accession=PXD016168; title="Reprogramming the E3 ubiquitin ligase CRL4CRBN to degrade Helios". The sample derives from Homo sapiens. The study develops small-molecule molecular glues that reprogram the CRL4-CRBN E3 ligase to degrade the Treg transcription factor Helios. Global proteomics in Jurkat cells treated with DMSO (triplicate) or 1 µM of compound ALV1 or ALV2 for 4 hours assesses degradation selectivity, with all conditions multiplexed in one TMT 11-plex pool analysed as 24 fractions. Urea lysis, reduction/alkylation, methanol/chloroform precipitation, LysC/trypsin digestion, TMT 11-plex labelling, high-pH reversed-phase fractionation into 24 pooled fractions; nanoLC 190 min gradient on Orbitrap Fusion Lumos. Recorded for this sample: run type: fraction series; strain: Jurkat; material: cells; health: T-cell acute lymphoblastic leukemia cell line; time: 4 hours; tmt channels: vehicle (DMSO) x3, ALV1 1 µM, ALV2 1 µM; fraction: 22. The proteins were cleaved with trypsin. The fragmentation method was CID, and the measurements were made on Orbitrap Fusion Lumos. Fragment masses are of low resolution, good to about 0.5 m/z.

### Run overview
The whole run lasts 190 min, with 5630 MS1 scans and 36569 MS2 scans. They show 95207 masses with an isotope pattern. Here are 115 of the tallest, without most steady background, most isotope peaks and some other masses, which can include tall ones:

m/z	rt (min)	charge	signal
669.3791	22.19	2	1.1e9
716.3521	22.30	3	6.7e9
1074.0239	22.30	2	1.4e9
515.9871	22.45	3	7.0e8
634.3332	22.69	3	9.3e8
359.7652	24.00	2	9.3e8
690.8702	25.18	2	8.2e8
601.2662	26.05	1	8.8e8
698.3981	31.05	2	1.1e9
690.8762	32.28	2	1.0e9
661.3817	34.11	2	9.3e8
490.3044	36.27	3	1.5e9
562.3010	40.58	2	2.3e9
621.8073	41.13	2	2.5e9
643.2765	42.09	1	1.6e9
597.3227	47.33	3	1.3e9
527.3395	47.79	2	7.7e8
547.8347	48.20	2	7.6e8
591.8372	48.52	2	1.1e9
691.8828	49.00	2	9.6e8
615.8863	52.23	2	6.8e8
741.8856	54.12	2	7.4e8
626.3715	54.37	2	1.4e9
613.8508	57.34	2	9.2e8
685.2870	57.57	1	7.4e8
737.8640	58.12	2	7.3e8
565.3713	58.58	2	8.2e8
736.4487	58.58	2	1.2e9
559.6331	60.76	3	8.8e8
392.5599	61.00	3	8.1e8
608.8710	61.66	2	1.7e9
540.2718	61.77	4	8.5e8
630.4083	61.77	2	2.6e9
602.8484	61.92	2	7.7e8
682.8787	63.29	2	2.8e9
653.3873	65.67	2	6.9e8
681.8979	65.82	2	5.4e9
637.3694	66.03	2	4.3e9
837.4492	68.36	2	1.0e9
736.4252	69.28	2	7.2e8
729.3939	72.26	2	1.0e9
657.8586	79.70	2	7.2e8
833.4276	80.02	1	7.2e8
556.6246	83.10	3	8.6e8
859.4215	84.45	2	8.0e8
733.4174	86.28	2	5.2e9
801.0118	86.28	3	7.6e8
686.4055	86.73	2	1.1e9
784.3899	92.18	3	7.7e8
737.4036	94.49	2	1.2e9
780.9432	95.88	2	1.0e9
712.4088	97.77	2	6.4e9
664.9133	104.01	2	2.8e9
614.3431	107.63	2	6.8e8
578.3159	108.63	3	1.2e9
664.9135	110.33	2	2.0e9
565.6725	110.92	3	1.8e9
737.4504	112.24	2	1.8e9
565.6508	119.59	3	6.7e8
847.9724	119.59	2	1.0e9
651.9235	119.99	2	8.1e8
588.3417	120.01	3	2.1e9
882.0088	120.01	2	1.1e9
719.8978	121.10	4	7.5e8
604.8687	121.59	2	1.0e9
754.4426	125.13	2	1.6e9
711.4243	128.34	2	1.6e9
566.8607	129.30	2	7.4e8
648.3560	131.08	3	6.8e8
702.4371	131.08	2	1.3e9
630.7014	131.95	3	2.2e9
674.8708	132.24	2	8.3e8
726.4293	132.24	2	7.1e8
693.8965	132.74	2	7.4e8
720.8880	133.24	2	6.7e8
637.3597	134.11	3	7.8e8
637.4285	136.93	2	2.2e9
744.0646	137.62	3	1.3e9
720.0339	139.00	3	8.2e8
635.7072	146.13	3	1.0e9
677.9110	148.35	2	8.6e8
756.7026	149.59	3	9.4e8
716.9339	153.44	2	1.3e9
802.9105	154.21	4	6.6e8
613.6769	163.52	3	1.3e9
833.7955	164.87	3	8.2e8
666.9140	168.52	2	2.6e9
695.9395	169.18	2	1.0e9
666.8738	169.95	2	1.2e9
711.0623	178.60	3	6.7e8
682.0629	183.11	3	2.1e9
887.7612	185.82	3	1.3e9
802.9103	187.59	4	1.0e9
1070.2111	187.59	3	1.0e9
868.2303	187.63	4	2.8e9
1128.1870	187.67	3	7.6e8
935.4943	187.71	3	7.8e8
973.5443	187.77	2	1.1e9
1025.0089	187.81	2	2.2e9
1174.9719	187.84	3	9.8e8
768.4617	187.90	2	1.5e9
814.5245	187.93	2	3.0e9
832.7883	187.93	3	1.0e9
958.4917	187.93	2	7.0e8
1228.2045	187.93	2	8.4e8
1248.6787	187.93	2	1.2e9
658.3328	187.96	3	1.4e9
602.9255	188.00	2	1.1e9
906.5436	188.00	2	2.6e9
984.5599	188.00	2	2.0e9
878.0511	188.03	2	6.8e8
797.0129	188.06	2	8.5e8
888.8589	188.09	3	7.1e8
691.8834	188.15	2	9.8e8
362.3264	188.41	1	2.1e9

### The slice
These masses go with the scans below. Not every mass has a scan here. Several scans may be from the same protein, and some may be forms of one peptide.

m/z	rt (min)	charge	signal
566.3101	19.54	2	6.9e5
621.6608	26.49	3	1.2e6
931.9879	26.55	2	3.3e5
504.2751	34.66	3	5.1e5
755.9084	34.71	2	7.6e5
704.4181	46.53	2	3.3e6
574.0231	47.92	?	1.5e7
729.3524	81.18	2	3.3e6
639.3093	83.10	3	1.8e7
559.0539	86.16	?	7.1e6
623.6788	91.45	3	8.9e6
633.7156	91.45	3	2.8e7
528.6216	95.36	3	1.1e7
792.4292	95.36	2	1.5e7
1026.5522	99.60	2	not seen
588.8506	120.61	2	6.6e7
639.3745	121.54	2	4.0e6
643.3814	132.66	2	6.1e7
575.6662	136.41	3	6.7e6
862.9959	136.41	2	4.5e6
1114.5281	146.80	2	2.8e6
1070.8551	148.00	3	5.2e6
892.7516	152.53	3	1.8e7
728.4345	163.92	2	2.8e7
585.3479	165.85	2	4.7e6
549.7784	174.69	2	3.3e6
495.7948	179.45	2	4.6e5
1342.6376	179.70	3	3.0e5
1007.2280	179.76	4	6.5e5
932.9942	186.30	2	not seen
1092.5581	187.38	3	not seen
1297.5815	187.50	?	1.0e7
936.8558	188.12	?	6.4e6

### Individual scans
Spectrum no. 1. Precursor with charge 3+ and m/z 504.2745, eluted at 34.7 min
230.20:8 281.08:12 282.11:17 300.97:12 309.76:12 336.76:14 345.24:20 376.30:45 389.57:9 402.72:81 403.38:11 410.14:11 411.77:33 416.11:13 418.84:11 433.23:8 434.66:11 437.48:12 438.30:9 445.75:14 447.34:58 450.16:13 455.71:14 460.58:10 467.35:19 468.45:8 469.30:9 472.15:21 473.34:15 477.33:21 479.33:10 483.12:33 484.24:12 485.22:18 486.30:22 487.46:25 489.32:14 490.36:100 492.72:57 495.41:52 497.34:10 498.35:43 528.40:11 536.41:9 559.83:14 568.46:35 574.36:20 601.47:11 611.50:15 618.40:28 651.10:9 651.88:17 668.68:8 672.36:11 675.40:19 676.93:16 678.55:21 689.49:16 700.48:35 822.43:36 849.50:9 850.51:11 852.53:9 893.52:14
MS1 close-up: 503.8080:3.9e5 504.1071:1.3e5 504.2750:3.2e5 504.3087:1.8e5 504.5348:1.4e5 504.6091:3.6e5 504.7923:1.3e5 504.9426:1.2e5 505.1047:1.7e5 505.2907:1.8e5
Labelled peaks:
  376.30 y1
  490.36 y2
  618.40 y3
  689.49 y4
  345.24 y4^2
  418.84 y5^2
  469.30 y6^2
  574.36 b3
  675.40 b4
  822.43 b5
  411.77 b5^2
  893.52 b6
  447.34 b6^2
  568.46 b8^2
  402.72 b5-H2O^2
  498.35 prec-H2O^3
Leading candidate: [+229.1629]-TGWTM[+15.9949]AQNK[+229.1629]
Match confidence: firm

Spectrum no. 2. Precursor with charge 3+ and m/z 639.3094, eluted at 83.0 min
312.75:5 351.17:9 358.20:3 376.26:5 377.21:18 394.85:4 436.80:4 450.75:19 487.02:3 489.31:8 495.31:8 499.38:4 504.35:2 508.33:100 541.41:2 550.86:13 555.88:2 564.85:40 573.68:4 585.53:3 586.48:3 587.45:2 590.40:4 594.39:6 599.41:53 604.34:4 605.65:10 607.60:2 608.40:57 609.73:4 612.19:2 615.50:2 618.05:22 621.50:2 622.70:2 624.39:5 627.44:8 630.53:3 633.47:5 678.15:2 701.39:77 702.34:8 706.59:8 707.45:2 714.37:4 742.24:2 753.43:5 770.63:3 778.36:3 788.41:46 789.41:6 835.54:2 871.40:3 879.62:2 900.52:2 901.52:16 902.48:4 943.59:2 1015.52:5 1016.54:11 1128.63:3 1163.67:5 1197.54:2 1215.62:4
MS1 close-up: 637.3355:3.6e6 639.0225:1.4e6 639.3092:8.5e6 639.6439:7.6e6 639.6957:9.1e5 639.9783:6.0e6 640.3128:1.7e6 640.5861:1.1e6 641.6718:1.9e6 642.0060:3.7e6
Labelled peaks:
  489.31 y3
  604.34 y4
  701.39 y5
  351.17 y5^2
  788.41 y6
  394.85 y6^2
  901.52 y7
  1016.54 y8
  1163.67 y9
  358.20 b1
  495.31 b2
  624.39 b3
  312.75 b3^2
  753.43 b4
  377.21 b4^2
  900.52 b5
  450.75 b5^2
  1015.52 b6
  508.33 b6^2
  1128.63 b7
  564.85 b7^2
  1215.62 b8
  608.40 b8^2
  714.37 b10^2
  778.36 b11^2
  871.40 b12^2
  599.41 b8-H2O^2
  702.34 y5 13C
  789.41 y6 13C
  902.48 y7 13C
Leading candidate: [+229.1629]-QHEEFDLSPDQWR
Match confidence: firm

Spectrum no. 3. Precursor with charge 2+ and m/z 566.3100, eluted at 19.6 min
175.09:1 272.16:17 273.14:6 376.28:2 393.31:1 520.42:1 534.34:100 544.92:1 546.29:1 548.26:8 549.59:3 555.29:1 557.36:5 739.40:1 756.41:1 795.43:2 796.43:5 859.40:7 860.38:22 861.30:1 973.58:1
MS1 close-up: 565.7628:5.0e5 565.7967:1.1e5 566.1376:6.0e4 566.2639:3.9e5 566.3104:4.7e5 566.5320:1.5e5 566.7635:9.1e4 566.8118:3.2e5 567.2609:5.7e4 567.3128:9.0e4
Labelled peaks:
  175.09 y1
  272.16 y2
  860.38 b6
  557.36 prec-H2O^2
  861.30 b6 13C
Leading candidate: [+229.1629]-AAQSWSPR
Match confidence: tentative
Runners-up: [+229.1629]-TQQMAAPR (speculative)
Different peptides fit this precursor.

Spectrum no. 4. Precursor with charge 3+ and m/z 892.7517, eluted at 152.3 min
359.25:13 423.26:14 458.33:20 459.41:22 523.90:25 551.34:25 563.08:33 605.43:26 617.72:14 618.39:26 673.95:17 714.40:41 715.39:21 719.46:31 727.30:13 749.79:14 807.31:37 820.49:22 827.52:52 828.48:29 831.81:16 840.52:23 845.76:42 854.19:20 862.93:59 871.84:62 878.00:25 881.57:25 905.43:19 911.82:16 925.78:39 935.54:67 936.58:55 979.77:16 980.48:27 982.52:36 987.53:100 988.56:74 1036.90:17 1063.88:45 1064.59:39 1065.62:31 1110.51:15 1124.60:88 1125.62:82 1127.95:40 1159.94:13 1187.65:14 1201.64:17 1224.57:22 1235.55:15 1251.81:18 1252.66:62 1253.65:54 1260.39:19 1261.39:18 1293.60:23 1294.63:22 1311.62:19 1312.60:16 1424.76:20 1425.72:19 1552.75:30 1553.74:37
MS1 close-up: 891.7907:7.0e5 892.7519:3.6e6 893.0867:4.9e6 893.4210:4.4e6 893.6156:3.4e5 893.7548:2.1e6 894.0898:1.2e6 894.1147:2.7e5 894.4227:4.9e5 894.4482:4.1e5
Labelled peaks:
  423.26 y3
  551.34 y4
  714.40 y5
  827.52 y6
  987.53 y7
  1124.60 y8
  563.08 y8^2
  1252.66 y9
  727.30 y11^2
  807.31 y12^2
  871.84 y13^2
  979.77 y15^2
  1036.90 y16^2
  1159.94 y18^2
  359.25 b1
  458.33 b2
  605.43 b3
  719.46 b4
  820.49 b5
  935.54 b6
  1064.59 b7
  1224.57 b8
  1311.62 b9
  1424.76 b10
  1552.75 b11
  845.76 b12^2
  925.78 b13^2
  1063.88 b15^2
  1127.95 b16^2
  1251.81 b18^2
  1293.60 b9-H2O
  715.39 y5 13C
  828.48 y6 13C
  988.56 y7 13C
  1065.62 b7 13C
  1253.65 y9 13C
  1294.63 b9-H2O 13C
  1312.60 b9 13C
  1425.72 b10 13C
Leading candidate: [+229.1629]-EVFNTDEC[+57.0215]SIQHC[+57.0215]LYQFTR
Match confidence: firm

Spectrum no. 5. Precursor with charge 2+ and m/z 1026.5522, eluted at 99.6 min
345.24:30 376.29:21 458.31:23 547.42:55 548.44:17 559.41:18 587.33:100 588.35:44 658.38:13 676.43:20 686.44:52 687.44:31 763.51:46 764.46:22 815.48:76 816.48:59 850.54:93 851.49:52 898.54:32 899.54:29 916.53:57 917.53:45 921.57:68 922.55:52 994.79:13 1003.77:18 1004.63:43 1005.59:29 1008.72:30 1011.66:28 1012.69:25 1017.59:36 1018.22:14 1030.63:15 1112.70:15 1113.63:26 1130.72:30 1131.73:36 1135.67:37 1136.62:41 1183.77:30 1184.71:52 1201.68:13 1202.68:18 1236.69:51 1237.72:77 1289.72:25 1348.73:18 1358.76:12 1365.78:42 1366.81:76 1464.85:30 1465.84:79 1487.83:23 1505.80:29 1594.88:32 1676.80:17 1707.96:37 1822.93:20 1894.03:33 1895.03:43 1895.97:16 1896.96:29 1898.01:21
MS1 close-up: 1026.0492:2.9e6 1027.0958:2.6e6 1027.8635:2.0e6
Labelled peaks:
  376.29 y1
  547.42 y3
  676.43 y4
  763.51 y5
  850.54 y6
  921.57 y7
  1135.67 y9
  1236.69 y10
  1365.78 y11
  1464.85 y12
  345.24 b1
  458.31 b2
  587.33 b3
  686.44 b4
  815.48 b5
  916.53 b6
  1130.72 b8
  1201.68 b9
  1348.73 y11-NH3
  898.54 b6-H2O
  1011.66 b7-H2O
  1112.70 b8-H2O
  1183.77 b9-H2O
  559.41 a3
  658.38 y4-H2O or a4
  548.44 y3 13C
  588.35 b3 13C
  764.46 y5 13C
  851.49 y6 13C
Leading candidate: [+229.1629]-DLEVETLTASSEGNK[+229.1629] via the M+1 peak
Match confidence: firm

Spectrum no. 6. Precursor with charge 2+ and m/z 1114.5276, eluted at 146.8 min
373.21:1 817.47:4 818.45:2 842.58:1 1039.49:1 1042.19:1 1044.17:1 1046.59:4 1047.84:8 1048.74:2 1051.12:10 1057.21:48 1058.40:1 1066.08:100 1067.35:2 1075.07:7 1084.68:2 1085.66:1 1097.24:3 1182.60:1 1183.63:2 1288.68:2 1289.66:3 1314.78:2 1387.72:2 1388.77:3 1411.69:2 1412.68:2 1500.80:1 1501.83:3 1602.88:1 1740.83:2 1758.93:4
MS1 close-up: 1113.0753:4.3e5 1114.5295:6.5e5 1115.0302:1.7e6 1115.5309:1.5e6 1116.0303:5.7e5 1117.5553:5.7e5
Labelled peaks:
  373.21 y3
  1411.69 y12
  817.47 b5
  1046.59 b7
  1288.68 b9
  1387.72 b10
  1500.80 b11
  842.58 y8-H3PO4
  1084.68 y10-H3PO4
  818.45 b5 13C
  1412.68 y12 13C
Leading candidate: [+229.1629]-NINMDNDLEVLTSS[+79.9663]PTR
Match confidence: tentative
Runners-up: [+229.1629]-NINMDNDLEVLTS[+79.9663]SPTR (speculative); [+229.1629]-NINMDNDLEVLT[+79.9663]SSPTR (speculative)
The peaks do not settle the modification site.

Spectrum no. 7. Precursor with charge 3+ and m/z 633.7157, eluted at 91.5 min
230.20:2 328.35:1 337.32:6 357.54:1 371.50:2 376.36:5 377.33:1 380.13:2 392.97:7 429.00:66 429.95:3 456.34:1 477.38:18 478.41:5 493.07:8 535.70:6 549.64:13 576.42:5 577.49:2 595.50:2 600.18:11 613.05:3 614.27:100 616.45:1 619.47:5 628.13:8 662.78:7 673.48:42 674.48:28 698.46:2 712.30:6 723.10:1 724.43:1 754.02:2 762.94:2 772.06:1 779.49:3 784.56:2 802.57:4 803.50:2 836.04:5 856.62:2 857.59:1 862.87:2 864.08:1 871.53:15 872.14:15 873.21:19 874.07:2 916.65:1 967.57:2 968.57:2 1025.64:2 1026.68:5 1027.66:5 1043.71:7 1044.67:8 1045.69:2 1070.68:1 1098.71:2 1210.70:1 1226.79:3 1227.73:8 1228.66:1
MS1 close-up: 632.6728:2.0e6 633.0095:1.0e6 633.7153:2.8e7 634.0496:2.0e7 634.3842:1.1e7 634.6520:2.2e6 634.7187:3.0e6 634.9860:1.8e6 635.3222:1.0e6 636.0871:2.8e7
Labelled peaks:
  376.36 y1
  477.38 y2
  576.42 y3
  673.48 y4
  337.32 y4^2
  802.57 y5
  1043.71 y7
  371.50 b4^2
  856.62 b5
  429.00 b5^2
  493.07 b6^2
  549.64 b7^2
  1226.79 b8
  614.27 b8^2
  662.78 b9^2
  712.30 b10^2
  1026.68 y7-NH3
  967.57 b6-NH3
  377.33 y1 13C
  478.41 y2 13C
  577.49 y3 13C
  803.50 y5 13C
  857.59 b5 13C
Leading candidate: [+229.1629]-LLREDQLEPVTK[+229.1629]
Match confidence: firm

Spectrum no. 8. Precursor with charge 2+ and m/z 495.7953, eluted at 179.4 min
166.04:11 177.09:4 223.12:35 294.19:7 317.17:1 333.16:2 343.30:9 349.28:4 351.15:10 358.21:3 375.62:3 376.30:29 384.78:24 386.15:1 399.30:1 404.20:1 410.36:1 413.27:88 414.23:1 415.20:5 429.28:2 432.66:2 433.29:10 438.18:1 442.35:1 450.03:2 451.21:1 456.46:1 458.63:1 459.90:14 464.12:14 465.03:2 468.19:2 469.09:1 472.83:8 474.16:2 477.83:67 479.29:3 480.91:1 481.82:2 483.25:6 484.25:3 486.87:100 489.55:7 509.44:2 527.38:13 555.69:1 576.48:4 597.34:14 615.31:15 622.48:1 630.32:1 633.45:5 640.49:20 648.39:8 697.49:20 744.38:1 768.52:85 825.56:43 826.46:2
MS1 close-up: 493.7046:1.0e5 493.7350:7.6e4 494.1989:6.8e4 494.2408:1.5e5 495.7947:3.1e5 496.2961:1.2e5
Labelled peaks:
  166.04 y1
  223.12 y2
  294.19 y3
  351.15 y4
  648.39 y7
  343.30 b1
  527.38 b3
  640.49 b4
  697.49 b5
  768.52 b6
  825.56 b7
  509.44 b3-H2O
  486.87 prec-H2O^2
  826.46 b7 13C
Leading candidate: [+229.1629]-LPSLGAGF
Match confidence: firm

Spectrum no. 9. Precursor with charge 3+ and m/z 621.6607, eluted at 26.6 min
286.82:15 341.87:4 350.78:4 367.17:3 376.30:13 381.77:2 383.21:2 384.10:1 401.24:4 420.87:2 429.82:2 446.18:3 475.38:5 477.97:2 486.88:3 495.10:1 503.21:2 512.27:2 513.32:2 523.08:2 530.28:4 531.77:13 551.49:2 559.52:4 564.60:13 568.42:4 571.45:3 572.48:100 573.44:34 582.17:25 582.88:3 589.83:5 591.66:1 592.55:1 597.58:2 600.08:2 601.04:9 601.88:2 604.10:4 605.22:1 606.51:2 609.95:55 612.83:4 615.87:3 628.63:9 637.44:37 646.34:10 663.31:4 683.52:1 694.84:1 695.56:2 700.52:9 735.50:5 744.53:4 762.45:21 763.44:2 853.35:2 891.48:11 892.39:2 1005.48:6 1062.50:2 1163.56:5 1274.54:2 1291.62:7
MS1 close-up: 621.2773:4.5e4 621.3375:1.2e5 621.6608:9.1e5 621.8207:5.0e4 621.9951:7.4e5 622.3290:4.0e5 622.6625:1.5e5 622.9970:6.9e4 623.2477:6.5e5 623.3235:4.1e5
Labelled peaks:
  376.30 y1
  475.38 y2
  572.48 y3
  286.82 y3^2
  700.52 y4
  350.78 y4^2
  486.88 y7^2
  601.04 y9^2
  663.31 b4
  762.45 b5
  891.48 b6
  446.18 b6^2
  1005.48 b7
  503.21 b7^2
  1062.50 b8
  531.77 b8^2
  1163.56 b9
  582.17 b9^2
  1291.62 b10
  646.34 b10^2
  420.87 y6-H2O^2
  477.97 y7-H2O^2
  637.44 b10-H2O^2
  735.50 b12-H2O^2
  573.44 y3 13C
  763.44 b5 13C
  892.39 b6 13C
Leading candidate: [+229.1629]-DC[+57.0215]SAVENGTQPVK[+229.1629]
Match confidence: firm

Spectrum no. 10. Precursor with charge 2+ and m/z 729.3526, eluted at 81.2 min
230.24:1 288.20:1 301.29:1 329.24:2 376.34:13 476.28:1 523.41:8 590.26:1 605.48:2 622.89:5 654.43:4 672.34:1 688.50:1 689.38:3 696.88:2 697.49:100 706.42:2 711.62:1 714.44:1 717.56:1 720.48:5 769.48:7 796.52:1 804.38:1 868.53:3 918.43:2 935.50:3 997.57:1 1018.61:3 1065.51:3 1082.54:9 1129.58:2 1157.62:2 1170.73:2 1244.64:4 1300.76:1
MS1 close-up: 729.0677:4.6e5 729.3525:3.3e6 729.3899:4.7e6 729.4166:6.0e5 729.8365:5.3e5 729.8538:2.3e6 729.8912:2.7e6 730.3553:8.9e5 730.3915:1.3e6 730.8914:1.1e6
Labelled peaks:
  376.34 y1
  523.41 y2
  654.43 y3
  769.48 y4
  868.53 y5
  1244.64 y8
  622.89 y8^2
  590.26 b5
  689.38 b6
  804.38 b7
  935.50 b8
  1082.54 b9
  918.43 b8-NH3
  1065.51 b9-NH3
  720.48 prec-H2O^2
Leading candidate: NVSC[+57.0215]EVDMFK[+229.1629]
Match confidence: firm

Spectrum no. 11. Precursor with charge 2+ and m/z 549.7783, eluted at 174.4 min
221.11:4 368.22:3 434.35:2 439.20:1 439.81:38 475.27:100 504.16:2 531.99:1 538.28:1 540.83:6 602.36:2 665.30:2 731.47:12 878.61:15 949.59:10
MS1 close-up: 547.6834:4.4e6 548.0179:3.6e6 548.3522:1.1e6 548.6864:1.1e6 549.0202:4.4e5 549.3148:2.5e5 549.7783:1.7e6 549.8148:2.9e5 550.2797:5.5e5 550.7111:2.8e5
Labelled peaks:
  221.11 y2
  368.22 y3
  665.30 y6
  434.35 b2
  602.36 b4
  731.47 b5
  878.61 b6
  949.59 b7
  540.83 prec-H2O^2
Leading candidate: [+229.1629]-GFPAEFAM
Match confidence: firm

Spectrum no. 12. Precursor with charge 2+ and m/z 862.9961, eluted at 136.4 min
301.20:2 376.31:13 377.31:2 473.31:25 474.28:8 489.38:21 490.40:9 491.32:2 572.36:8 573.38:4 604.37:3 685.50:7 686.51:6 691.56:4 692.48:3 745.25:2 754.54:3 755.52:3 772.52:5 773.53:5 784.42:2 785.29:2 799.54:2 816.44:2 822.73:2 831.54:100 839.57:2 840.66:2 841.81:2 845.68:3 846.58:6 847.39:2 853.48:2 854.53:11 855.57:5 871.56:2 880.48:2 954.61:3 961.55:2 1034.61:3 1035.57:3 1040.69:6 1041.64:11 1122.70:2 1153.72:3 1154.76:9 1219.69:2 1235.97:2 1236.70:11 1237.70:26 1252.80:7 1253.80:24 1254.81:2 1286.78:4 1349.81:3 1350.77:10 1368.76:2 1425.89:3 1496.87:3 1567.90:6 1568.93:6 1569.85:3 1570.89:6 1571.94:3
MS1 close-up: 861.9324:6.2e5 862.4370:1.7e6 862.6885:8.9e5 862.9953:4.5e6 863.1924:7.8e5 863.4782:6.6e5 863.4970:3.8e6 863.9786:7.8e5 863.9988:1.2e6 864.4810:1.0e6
Labelled peaks:
  376.31 y1
  489.38 y2
  604.37 y3
  691.56 y4
  854.53 y5
  1040.69 y7
  1153.72 y8
  1252.80 y9
  473.31 b3
  572.36 b4
  685.50 b5
  772.52 b6
  871.56 b7
  1034.61 b8
  1236.70 b10
  1350.77 y10-NH3
  754.54 b6-H2O
  377.31 y1 13C
  474.28 b3 13C
  490.40 y2 13C
  573.38 b4 13C
  855.57 y5 13C
Leading candidate: [+229.1629]-AGDVISVYSDIK[+229.1629]
Match confidence: firm

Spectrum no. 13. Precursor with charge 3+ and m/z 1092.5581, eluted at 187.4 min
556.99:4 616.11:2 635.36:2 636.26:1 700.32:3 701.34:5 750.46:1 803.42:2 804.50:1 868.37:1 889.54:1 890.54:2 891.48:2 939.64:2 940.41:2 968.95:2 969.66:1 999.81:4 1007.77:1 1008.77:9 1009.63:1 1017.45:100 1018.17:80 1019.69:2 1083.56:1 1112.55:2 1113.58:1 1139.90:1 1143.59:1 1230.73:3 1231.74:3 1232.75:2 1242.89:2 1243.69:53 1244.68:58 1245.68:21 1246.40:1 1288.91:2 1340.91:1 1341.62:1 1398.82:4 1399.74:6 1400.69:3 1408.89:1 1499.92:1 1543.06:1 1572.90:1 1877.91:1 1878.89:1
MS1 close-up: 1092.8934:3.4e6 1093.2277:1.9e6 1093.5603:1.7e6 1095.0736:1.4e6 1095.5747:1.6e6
Labelled peaks:
  890.54 y8
  1230.73 y11
  1398.82 y13
  700.32 y13^2
  968.95 y18^2
  1017.45 y19^2
  701.34 b4
  556.99 b8^2
  1243.69 b9
  939.64 b15^2
  1008.77 y19-NH3^2
  1231.74 y11 13C
Leading candidate: [+229.1629]-ENLDPSNLMPPPNQTPAPDQPFALSTVR
Match confidence: good

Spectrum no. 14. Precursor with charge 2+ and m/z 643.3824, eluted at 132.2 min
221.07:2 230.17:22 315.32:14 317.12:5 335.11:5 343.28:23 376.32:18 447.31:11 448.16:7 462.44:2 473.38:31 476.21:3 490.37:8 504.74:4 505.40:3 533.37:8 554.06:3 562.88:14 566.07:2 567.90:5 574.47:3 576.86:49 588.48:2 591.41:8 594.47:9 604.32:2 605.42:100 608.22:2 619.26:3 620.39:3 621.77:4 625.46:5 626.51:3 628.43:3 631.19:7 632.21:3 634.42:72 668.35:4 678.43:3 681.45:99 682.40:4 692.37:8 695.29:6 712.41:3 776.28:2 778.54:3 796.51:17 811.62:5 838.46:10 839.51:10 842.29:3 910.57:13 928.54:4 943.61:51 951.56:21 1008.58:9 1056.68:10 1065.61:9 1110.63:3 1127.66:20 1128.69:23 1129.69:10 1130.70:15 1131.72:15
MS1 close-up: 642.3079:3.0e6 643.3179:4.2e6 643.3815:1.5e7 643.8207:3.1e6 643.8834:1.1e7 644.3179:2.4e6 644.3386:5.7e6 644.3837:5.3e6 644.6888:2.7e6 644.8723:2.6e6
Labelled peaks:
  376.32 y1
  447.31 y2
  594.47 y3
  681.45 y4
  796.51 y5
  943.61 y6
  343.28 b1
  490.37 b2
  605.42 b3
  692.37 b4
  839.51 b5
  910.57 b6
  778.54 y5-H2O
  315.32 a1
  462.44 a2
  634.42 prec-H2O^2
  682.40 y4 13C
Leading candidate: [+229.1629]-IFDSFAK[+229.1629]
Match confidence: firm

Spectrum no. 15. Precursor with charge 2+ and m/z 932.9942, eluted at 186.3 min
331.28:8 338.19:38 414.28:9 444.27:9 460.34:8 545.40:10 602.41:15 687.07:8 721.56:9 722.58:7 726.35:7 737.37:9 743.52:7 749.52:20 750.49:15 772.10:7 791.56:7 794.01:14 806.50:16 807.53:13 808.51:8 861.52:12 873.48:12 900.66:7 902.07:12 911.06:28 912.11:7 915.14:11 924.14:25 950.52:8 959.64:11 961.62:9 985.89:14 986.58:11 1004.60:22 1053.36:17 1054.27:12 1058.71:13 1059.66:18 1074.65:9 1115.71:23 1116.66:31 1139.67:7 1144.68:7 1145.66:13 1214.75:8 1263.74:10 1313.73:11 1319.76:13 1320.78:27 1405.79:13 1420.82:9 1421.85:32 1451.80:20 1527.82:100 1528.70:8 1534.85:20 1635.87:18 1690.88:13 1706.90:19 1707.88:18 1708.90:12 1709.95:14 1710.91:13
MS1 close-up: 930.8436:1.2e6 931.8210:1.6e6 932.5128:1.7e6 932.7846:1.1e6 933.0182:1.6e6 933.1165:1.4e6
Labelled peaks:
  338.19 y2
  861.52 y7
  1139.67 y9
  1451.80 y12
  414.28 b2
  873.48 b6
  1004.60 b7
  1214.75 b9
  1313.73 b10
  1527.82 b12
  1690.88 b13
  986.58 b7-H2O
  924.14 prec-H2O^2
  1528.70 b12 13C
Leading candidate: [+229.1629]-PSPSQFMPLVVDYR
Match confidence: firm

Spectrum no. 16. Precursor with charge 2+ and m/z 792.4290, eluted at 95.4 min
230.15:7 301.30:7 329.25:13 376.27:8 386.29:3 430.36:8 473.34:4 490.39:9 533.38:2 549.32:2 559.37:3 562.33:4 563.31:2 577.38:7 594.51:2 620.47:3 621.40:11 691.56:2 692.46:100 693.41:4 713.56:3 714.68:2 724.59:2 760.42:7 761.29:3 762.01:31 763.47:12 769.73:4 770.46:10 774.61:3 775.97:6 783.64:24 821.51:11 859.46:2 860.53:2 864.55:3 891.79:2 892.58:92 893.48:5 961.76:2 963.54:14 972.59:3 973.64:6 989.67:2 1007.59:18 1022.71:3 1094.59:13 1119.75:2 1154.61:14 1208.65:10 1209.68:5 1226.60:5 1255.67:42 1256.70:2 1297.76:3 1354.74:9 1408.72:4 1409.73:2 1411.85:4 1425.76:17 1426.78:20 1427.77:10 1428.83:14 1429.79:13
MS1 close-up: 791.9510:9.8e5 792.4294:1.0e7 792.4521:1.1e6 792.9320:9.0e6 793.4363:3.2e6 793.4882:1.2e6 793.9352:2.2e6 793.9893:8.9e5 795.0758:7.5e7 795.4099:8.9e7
Labelled peaks:
  376.27 y1
  490.39 y2
  621.40 y3
  821.51 y5
  892.58 y6
  1007.59 y7
  1154.61 y8
  1255.67 y9
  329.25 b1
  430.36 b2
  577.38 b3
  763.47 b5
  963.54 b7
  1094.59 b8
  1208.65 b9
  473.34 y2-NH3
  989.67 y7-H2O
  559.37 b3-H2O
  301.30 a1
  549.32 a3
  864.55 a6
  692.46 y4 or b4
  783.64 prec-H2O^2
  893.48 y6 13C
  1209.68 b9 13C
  1256.70 y9 13C
Leading candidate: [+229.1629]-VTFDAEAMNK[+229.1629]
Match confidence: firm

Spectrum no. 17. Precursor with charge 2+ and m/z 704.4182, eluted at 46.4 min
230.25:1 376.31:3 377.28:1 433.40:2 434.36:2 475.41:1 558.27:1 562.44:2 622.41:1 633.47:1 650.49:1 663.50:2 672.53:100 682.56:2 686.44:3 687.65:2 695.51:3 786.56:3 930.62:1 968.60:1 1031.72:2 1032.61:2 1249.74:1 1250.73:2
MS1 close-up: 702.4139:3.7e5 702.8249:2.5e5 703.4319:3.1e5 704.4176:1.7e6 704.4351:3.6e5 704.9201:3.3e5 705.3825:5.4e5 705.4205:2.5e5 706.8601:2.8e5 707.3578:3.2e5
Labelled peaks:
  376.31 y1
  475.41 y2
  786.56 y5
  672.53 y4-NH3
  695.51 prec-H2O^2
Leading candidate: [+229.1629]-M[+15.9949]TGSPTLVK[+229.1629]
Match confidence: firm

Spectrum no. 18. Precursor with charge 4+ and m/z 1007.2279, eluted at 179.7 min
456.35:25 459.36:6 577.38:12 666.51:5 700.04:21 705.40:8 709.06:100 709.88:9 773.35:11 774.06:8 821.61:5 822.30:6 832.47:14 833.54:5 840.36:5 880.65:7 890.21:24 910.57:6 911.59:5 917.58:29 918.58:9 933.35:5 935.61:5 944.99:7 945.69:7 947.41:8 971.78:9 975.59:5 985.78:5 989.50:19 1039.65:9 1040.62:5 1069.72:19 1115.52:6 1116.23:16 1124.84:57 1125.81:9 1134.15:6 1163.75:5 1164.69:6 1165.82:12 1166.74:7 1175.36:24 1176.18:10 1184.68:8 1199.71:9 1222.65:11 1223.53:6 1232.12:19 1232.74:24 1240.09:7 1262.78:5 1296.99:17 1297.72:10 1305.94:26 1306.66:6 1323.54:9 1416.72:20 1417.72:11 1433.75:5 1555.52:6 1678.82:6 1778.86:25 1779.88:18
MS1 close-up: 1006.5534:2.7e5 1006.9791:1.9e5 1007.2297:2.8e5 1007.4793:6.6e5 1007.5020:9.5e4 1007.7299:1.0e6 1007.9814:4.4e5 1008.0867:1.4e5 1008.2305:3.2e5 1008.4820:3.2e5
Labelled peaks:
  577.38 y4
  705.40 y6
  917.58 y8
  459.36 y8^2
  1262.78 y13
  1416.72 y15
  709.06 y15^2
  773.35 y16^2
  880.65 y18^2
  944.99 y19^2
  1124.84 y22^2
  1175.36 y23^2
  1240.09 y24^2
  456.35 b2
  666.51 b4
  910.57 b6
  1039.65 b7
  1199.71 b8
  1433.75 b10
  1778.86 b13
  1069.72 b16^2
  1134.15 b17^2
  1184.68 b18^2
  1305.94 b20^2
  1555.52 b27^2
  1232.12 b19-H2O^2
  1296.99 y25^2 or b20-H2O^2
  918.58 y8 13C
  1040.62 b7 13C
  1417.72 y15 13C
  1779.88 b13 13C
Leading candidate: [+229.1629]-LIPLDEEC[+57.0215]SM[+15.9949]DETPYVETLEPGGSGGSPDGAGGSK[+229.1629]
Match confidence: firm

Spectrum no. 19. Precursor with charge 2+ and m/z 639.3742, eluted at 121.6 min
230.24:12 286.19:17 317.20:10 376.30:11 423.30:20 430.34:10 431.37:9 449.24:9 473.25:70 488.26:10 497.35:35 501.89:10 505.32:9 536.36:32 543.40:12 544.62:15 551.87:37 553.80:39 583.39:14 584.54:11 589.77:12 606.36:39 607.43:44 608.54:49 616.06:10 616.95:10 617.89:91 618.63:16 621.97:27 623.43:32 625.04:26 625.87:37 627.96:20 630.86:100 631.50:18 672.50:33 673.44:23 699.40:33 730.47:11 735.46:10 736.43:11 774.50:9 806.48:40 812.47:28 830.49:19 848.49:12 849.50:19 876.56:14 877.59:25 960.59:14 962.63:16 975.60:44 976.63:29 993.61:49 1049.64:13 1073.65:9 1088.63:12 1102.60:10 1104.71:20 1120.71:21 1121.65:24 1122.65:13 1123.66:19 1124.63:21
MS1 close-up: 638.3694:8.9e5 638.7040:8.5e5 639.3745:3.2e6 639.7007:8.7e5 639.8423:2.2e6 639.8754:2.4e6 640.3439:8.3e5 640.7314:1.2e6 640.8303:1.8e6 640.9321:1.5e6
Labelled peaks:
  606.36 y5
  735.46 y6
  848.49 y7
  317.20 b1
  430.34 b2
  543.40 b3
  672.50 b4
  876.56 b6
  975.60 b7
  286.19 y2-NH3
  830.49 y7-H2O
  976.63 b7 13C
Leading candidate: [+229.1629]-SLLEGFVQR
Match confidence: firm

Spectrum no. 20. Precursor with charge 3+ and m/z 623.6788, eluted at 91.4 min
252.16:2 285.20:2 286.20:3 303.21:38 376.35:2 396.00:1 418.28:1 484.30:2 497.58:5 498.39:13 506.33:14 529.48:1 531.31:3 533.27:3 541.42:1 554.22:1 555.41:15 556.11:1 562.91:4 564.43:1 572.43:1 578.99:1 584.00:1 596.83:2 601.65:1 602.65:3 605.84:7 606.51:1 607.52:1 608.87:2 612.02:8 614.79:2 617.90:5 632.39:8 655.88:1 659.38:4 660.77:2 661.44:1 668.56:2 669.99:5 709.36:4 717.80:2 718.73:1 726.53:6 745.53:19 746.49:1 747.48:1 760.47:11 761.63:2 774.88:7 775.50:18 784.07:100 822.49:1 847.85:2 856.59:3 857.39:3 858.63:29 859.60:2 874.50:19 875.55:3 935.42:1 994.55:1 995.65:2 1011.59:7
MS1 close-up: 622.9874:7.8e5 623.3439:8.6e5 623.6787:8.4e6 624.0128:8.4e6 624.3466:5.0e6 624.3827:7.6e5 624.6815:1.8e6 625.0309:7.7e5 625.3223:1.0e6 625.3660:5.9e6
Labelled peaks:
  303.21 y2
  531.31 y4
  659.38 y5
  760.47 y6
  874.50 y7
  1011.59 y8
  506.33 y8^2
  562.91 y9^2
  533.27 b3
  632.39 b4
  745.53 b5
  858.63 b6
  995.65 b7
  498.39 b7^2
  555.41 b8^2
  605.84 b9^2
  669.99 b10^2
  726.53 b11^2
  784.07 b12^2
  286.20 y2-NH3
  746.49 b5 13C
  761.63 y6 13C
  859.60 b6 13C
  875.55 y7 13C
Leading candidate: [+229.1629]-MTAVLLHNTQLDQR
Match confidence: firm

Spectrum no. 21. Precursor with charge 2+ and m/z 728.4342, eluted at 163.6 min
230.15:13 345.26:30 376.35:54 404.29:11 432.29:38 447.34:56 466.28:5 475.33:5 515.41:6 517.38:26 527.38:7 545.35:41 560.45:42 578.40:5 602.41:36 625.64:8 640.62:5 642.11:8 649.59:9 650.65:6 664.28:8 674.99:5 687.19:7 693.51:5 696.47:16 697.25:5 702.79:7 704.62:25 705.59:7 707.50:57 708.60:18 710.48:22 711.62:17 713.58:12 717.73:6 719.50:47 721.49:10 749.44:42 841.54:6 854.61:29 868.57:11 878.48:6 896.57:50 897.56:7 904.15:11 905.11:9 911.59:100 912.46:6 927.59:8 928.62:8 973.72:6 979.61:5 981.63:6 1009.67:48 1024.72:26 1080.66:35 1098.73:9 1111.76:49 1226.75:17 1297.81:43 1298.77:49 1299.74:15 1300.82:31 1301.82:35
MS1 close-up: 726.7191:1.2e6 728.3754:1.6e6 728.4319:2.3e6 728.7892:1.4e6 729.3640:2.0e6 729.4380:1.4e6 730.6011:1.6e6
Labelled peaks:
  376.35 y1
  447.34 y2
  560.45 y3
  707.50 y4
  854.61 y5
  911.59 y6
  1024.72 y7
  1111.76 y8
  345.26 b1
  432.29 b2
  545.35 b3
  602.41 b4
  749.44 b5
  896.57 b6
  1009.67 b7
  1080.66 b8
  527.38 b3-H2O
  878.48 b6-H2O
  404.29 a2
  517.38 a3
  721.49 a5
  868.57 a6
  981.63 a7
  719.50 prec-H2O^2
  708.60 y4 13C
  897.56 b6 13C
  912.46 y6 13C
Leading candidate: [+229.1629]-DSIGFFIAK[+229.1629]
Match confidence: firm

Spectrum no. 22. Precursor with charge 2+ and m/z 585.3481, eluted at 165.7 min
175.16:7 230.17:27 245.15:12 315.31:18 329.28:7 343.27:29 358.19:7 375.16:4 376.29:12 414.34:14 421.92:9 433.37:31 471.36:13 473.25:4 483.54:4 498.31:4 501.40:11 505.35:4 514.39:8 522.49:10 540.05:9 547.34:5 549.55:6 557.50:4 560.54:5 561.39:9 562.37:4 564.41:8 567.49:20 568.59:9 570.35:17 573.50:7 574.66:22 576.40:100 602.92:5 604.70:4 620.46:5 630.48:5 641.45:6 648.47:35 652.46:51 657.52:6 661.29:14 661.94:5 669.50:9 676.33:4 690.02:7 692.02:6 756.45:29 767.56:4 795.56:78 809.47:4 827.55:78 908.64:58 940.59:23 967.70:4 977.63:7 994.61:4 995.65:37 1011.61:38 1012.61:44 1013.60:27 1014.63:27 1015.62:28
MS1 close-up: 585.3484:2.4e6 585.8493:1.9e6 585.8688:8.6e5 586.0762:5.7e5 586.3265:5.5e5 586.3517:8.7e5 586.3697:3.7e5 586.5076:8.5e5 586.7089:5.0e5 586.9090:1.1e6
Labelled peaks:
  175.16 y1
  375.16 y3
  522.49 y4
  669.50 y5
  756.45 y6
  827.55 y7
  343.27 b1
  414.34 b2
  501.40 b3
  648.47 b4
  795.56 b5
  908.64 b6
  995.65 b7
  245.15 y2-NH3
  358.19 y3-NH3
  505.35 y4-NH3
  652.46 y5-NH3
  809.47 y7-H2O
  630.48 b4-H2O
  977.63 b7-H2O
  315.31 a1
  620.46 a4
  767.56 a5
  967.70 a7
  576.40 prec-H2O^2
Leading candidate: [+229.1629]-LASFFLSR
Match confidence: firm

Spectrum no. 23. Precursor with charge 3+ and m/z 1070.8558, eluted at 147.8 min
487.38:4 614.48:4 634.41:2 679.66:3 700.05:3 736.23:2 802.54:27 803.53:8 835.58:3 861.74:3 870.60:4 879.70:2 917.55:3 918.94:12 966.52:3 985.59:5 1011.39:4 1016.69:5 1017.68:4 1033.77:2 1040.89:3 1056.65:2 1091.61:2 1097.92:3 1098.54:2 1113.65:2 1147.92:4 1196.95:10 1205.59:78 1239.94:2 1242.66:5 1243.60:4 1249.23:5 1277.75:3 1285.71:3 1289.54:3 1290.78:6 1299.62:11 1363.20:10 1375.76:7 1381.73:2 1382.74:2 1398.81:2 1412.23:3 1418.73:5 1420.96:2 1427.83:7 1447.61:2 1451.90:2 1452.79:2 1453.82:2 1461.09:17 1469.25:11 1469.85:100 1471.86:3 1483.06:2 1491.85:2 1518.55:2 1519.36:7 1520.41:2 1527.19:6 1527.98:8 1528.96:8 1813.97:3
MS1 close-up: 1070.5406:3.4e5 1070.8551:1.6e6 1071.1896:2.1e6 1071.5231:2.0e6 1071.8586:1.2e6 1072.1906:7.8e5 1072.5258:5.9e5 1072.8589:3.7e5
Labelled peaks:
  614.48 y5
  802.54 y7
  917.55 y8
  1375.76 y12
  487.38 b2
  634.41 b3
  835.58 b5
  966.52 b6
  1113.65 b7
  1242.66 b8
  1398.81 b9
  861.74 b12^2
  918.94 b13^2
  1011.39 b15^2
  1147.92 b17^2
  1299.62 b20^2
  1469.25 b23^2
  1381.73 b9-NH3
  1461.09 b23-NH3^2
  803.53 y7 13C
  1243.60 b8 13C
  1382.74 b9-NH3 13C
Leading candidate: [+229.1629]-QEFSNMFERPILNGQC[+57.0215]IDSTPQDVR
Match confidence: firm

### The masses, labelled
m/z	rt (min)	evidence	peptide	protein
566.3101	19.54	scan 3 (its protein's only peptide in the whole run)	[+229.1629]-AAQSWSPR (only a guess)	HIVEP3, if the peptide is right (rests on one peptide)
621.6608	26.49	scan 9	[+229.1629]-DC[+57.0215]SAVENGTQPVK[+229.1629]	SMG6
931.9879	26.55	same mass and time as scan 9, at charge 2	[+229.1629]-DC[+57.0215]SAVENGTQPVK[+229.1629]	SMG6
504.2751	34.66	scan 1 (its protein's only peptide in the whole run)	[+229.1629]-TGWTM[+15.9949]AQNK[+229.1629]	KANSL3 (rests on one peptide)
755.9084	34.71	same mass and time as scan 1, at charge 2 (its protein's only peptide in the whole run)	[+229.1629]-TGWTM[+15.9949]AQNK[+229.1629]	KANSL3 (rests on one peptide)
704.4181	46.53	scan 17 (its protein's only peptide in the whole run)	[+229.1629]-M[+15.9949]TGSPTLVK[+229.1629]	FOXP4 (rests on one peptide)
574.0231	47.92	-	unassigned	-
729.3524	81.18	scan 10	NVSC[+57.0215]EVDMFK[+229.1629]	PNPT1
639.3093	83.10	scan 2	[+229.1629]-QHEEFDLSPDQWR	SMG6
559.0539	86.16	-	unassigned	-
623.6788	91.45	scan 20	[+229.1629]-MTAVLLHNTQLDQR	PNPT1
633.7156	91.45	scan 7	[+229.1629]-LLREDQLEPVTK[+229.1629]	RAD54L2
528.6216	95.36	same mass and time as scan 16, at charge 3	[+229.1629]-VTFDAEAMNK[+229.1629]	SMG6
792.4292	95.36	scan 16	[+229.1629]-VTFDAEAMNK[+229.1629]	SMG6
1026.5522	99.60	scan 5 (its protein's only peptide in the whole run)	[+229.1629]-DLEVETLTASSEGNK[+229.1629] via the M+1 peak	ZNF654 (rests on one peptide)
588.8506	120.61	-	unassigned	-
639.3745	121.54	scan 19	[+229.1629]-SLLEGFVQR	RAD54L2
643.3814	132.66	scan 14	[+229.1629]-IFDSFAK[+229.1629]	POLR2M
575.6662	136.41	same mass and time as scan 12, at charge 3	[+229.1629]-AGDVISVYSDIK[+229.1629]	NSUN6
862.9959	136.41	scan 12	[+229.1629]-AGDVISVYSDIK[+229.1629]	NSUN6
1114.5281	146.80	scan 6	[+229.1629]-NINMDNDLEVLTSS[+79.9663]PTR (site uncertain)	USP16
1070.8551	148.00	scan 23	[+229.1629]-QEFSNMFERPILNGQC[+57.0215]IDSTPQDVR	RAD54L2
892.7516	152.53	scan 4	[+229.1629]-EVFNTDEC[+57.0215]SIQHC[+57.0215]LYQFTR	USP16
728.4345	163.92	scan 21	[+229.1629]-DSIGFFIAK[+229.1629]	NSUN6
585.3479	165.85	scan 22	[+229.1629]-LASFFLSR	PELP1
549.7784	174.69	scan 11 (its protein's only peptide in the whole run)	[+229.1629]-GFPAEFAM	CSNK1A1 (or a close relative) (rests on one peptide)
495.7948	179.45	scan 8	[+229.1629]-LPSLGAGF	PELP1
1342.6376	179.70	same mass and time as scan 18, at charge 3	[+229.1629]-LIPLDEEC[+57.0215]SM[+15.9949]DETPYVETLEPGGSGGSPDGAGGSK[+229.1629]	PPP1R10
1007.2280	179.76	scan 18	[+229.1629]-LIPLDEEC[+57.0215]SM[+15.9949]DETPYVETLEPGGSGGSPDGAGGSK[+229.1629]	PPP1R10
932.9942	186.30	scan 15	[+229.1629]-PSPSQFMPLVVDYR	PNPT1
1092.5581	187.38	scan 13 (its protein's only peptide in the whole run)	[+229.1629]-ENLDPSNLMPPPNQTPAPDQPFALSTVR	HCCS (rests on one peptide)
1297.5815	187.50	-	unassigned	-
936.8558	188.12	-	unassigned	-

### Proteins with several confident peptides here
- Scans 2, 9 and 16: 3 peptides of Telomerase-binding protein EST1A (SMG6, Q86US8). These scans cover residues 83-95, 352-361 and 824-836 of its 1419 residues.
- Scans 4 and 6: 2 peptides of Ubiquitin carboxyl-terminal hydrolase 16 (USP16, Q9Y5T5). These scans cover residues 539-555 and 624-642 of its 823 residues.
- Scans 7, 19 and 23: 3 peptides of Helicase ARIP4 (RAD54L2, Q9Y4B4). These scans cover residues 116-127, 518-542 and 553-561 of its 1467 residues.
- Scans 8 and 22: 2 peptides of Proline-, glutamic acid- and leucine-rich protein 1 (PELP1, Q8IZL8). These scans cover residues 217-224 and 243-250 of its 1130 residues.
- Scans 10, 15 and 20: 3 peptides of Polyribonucleotide nucleotidyltransferase 1, mitochondrial (PNPT1, Q8TCS8). These scans cover residues 90-103, 369-378 and 702-715 of its 783 residues.
- Scans 12 and 21: 2 peptides of tRNA (cytosine(72)-C(5))-methyltransferase NSUN6 (NSUN6, Q8TEA1). These scans cover residues 144-155 and 454-462 of its 469 residues.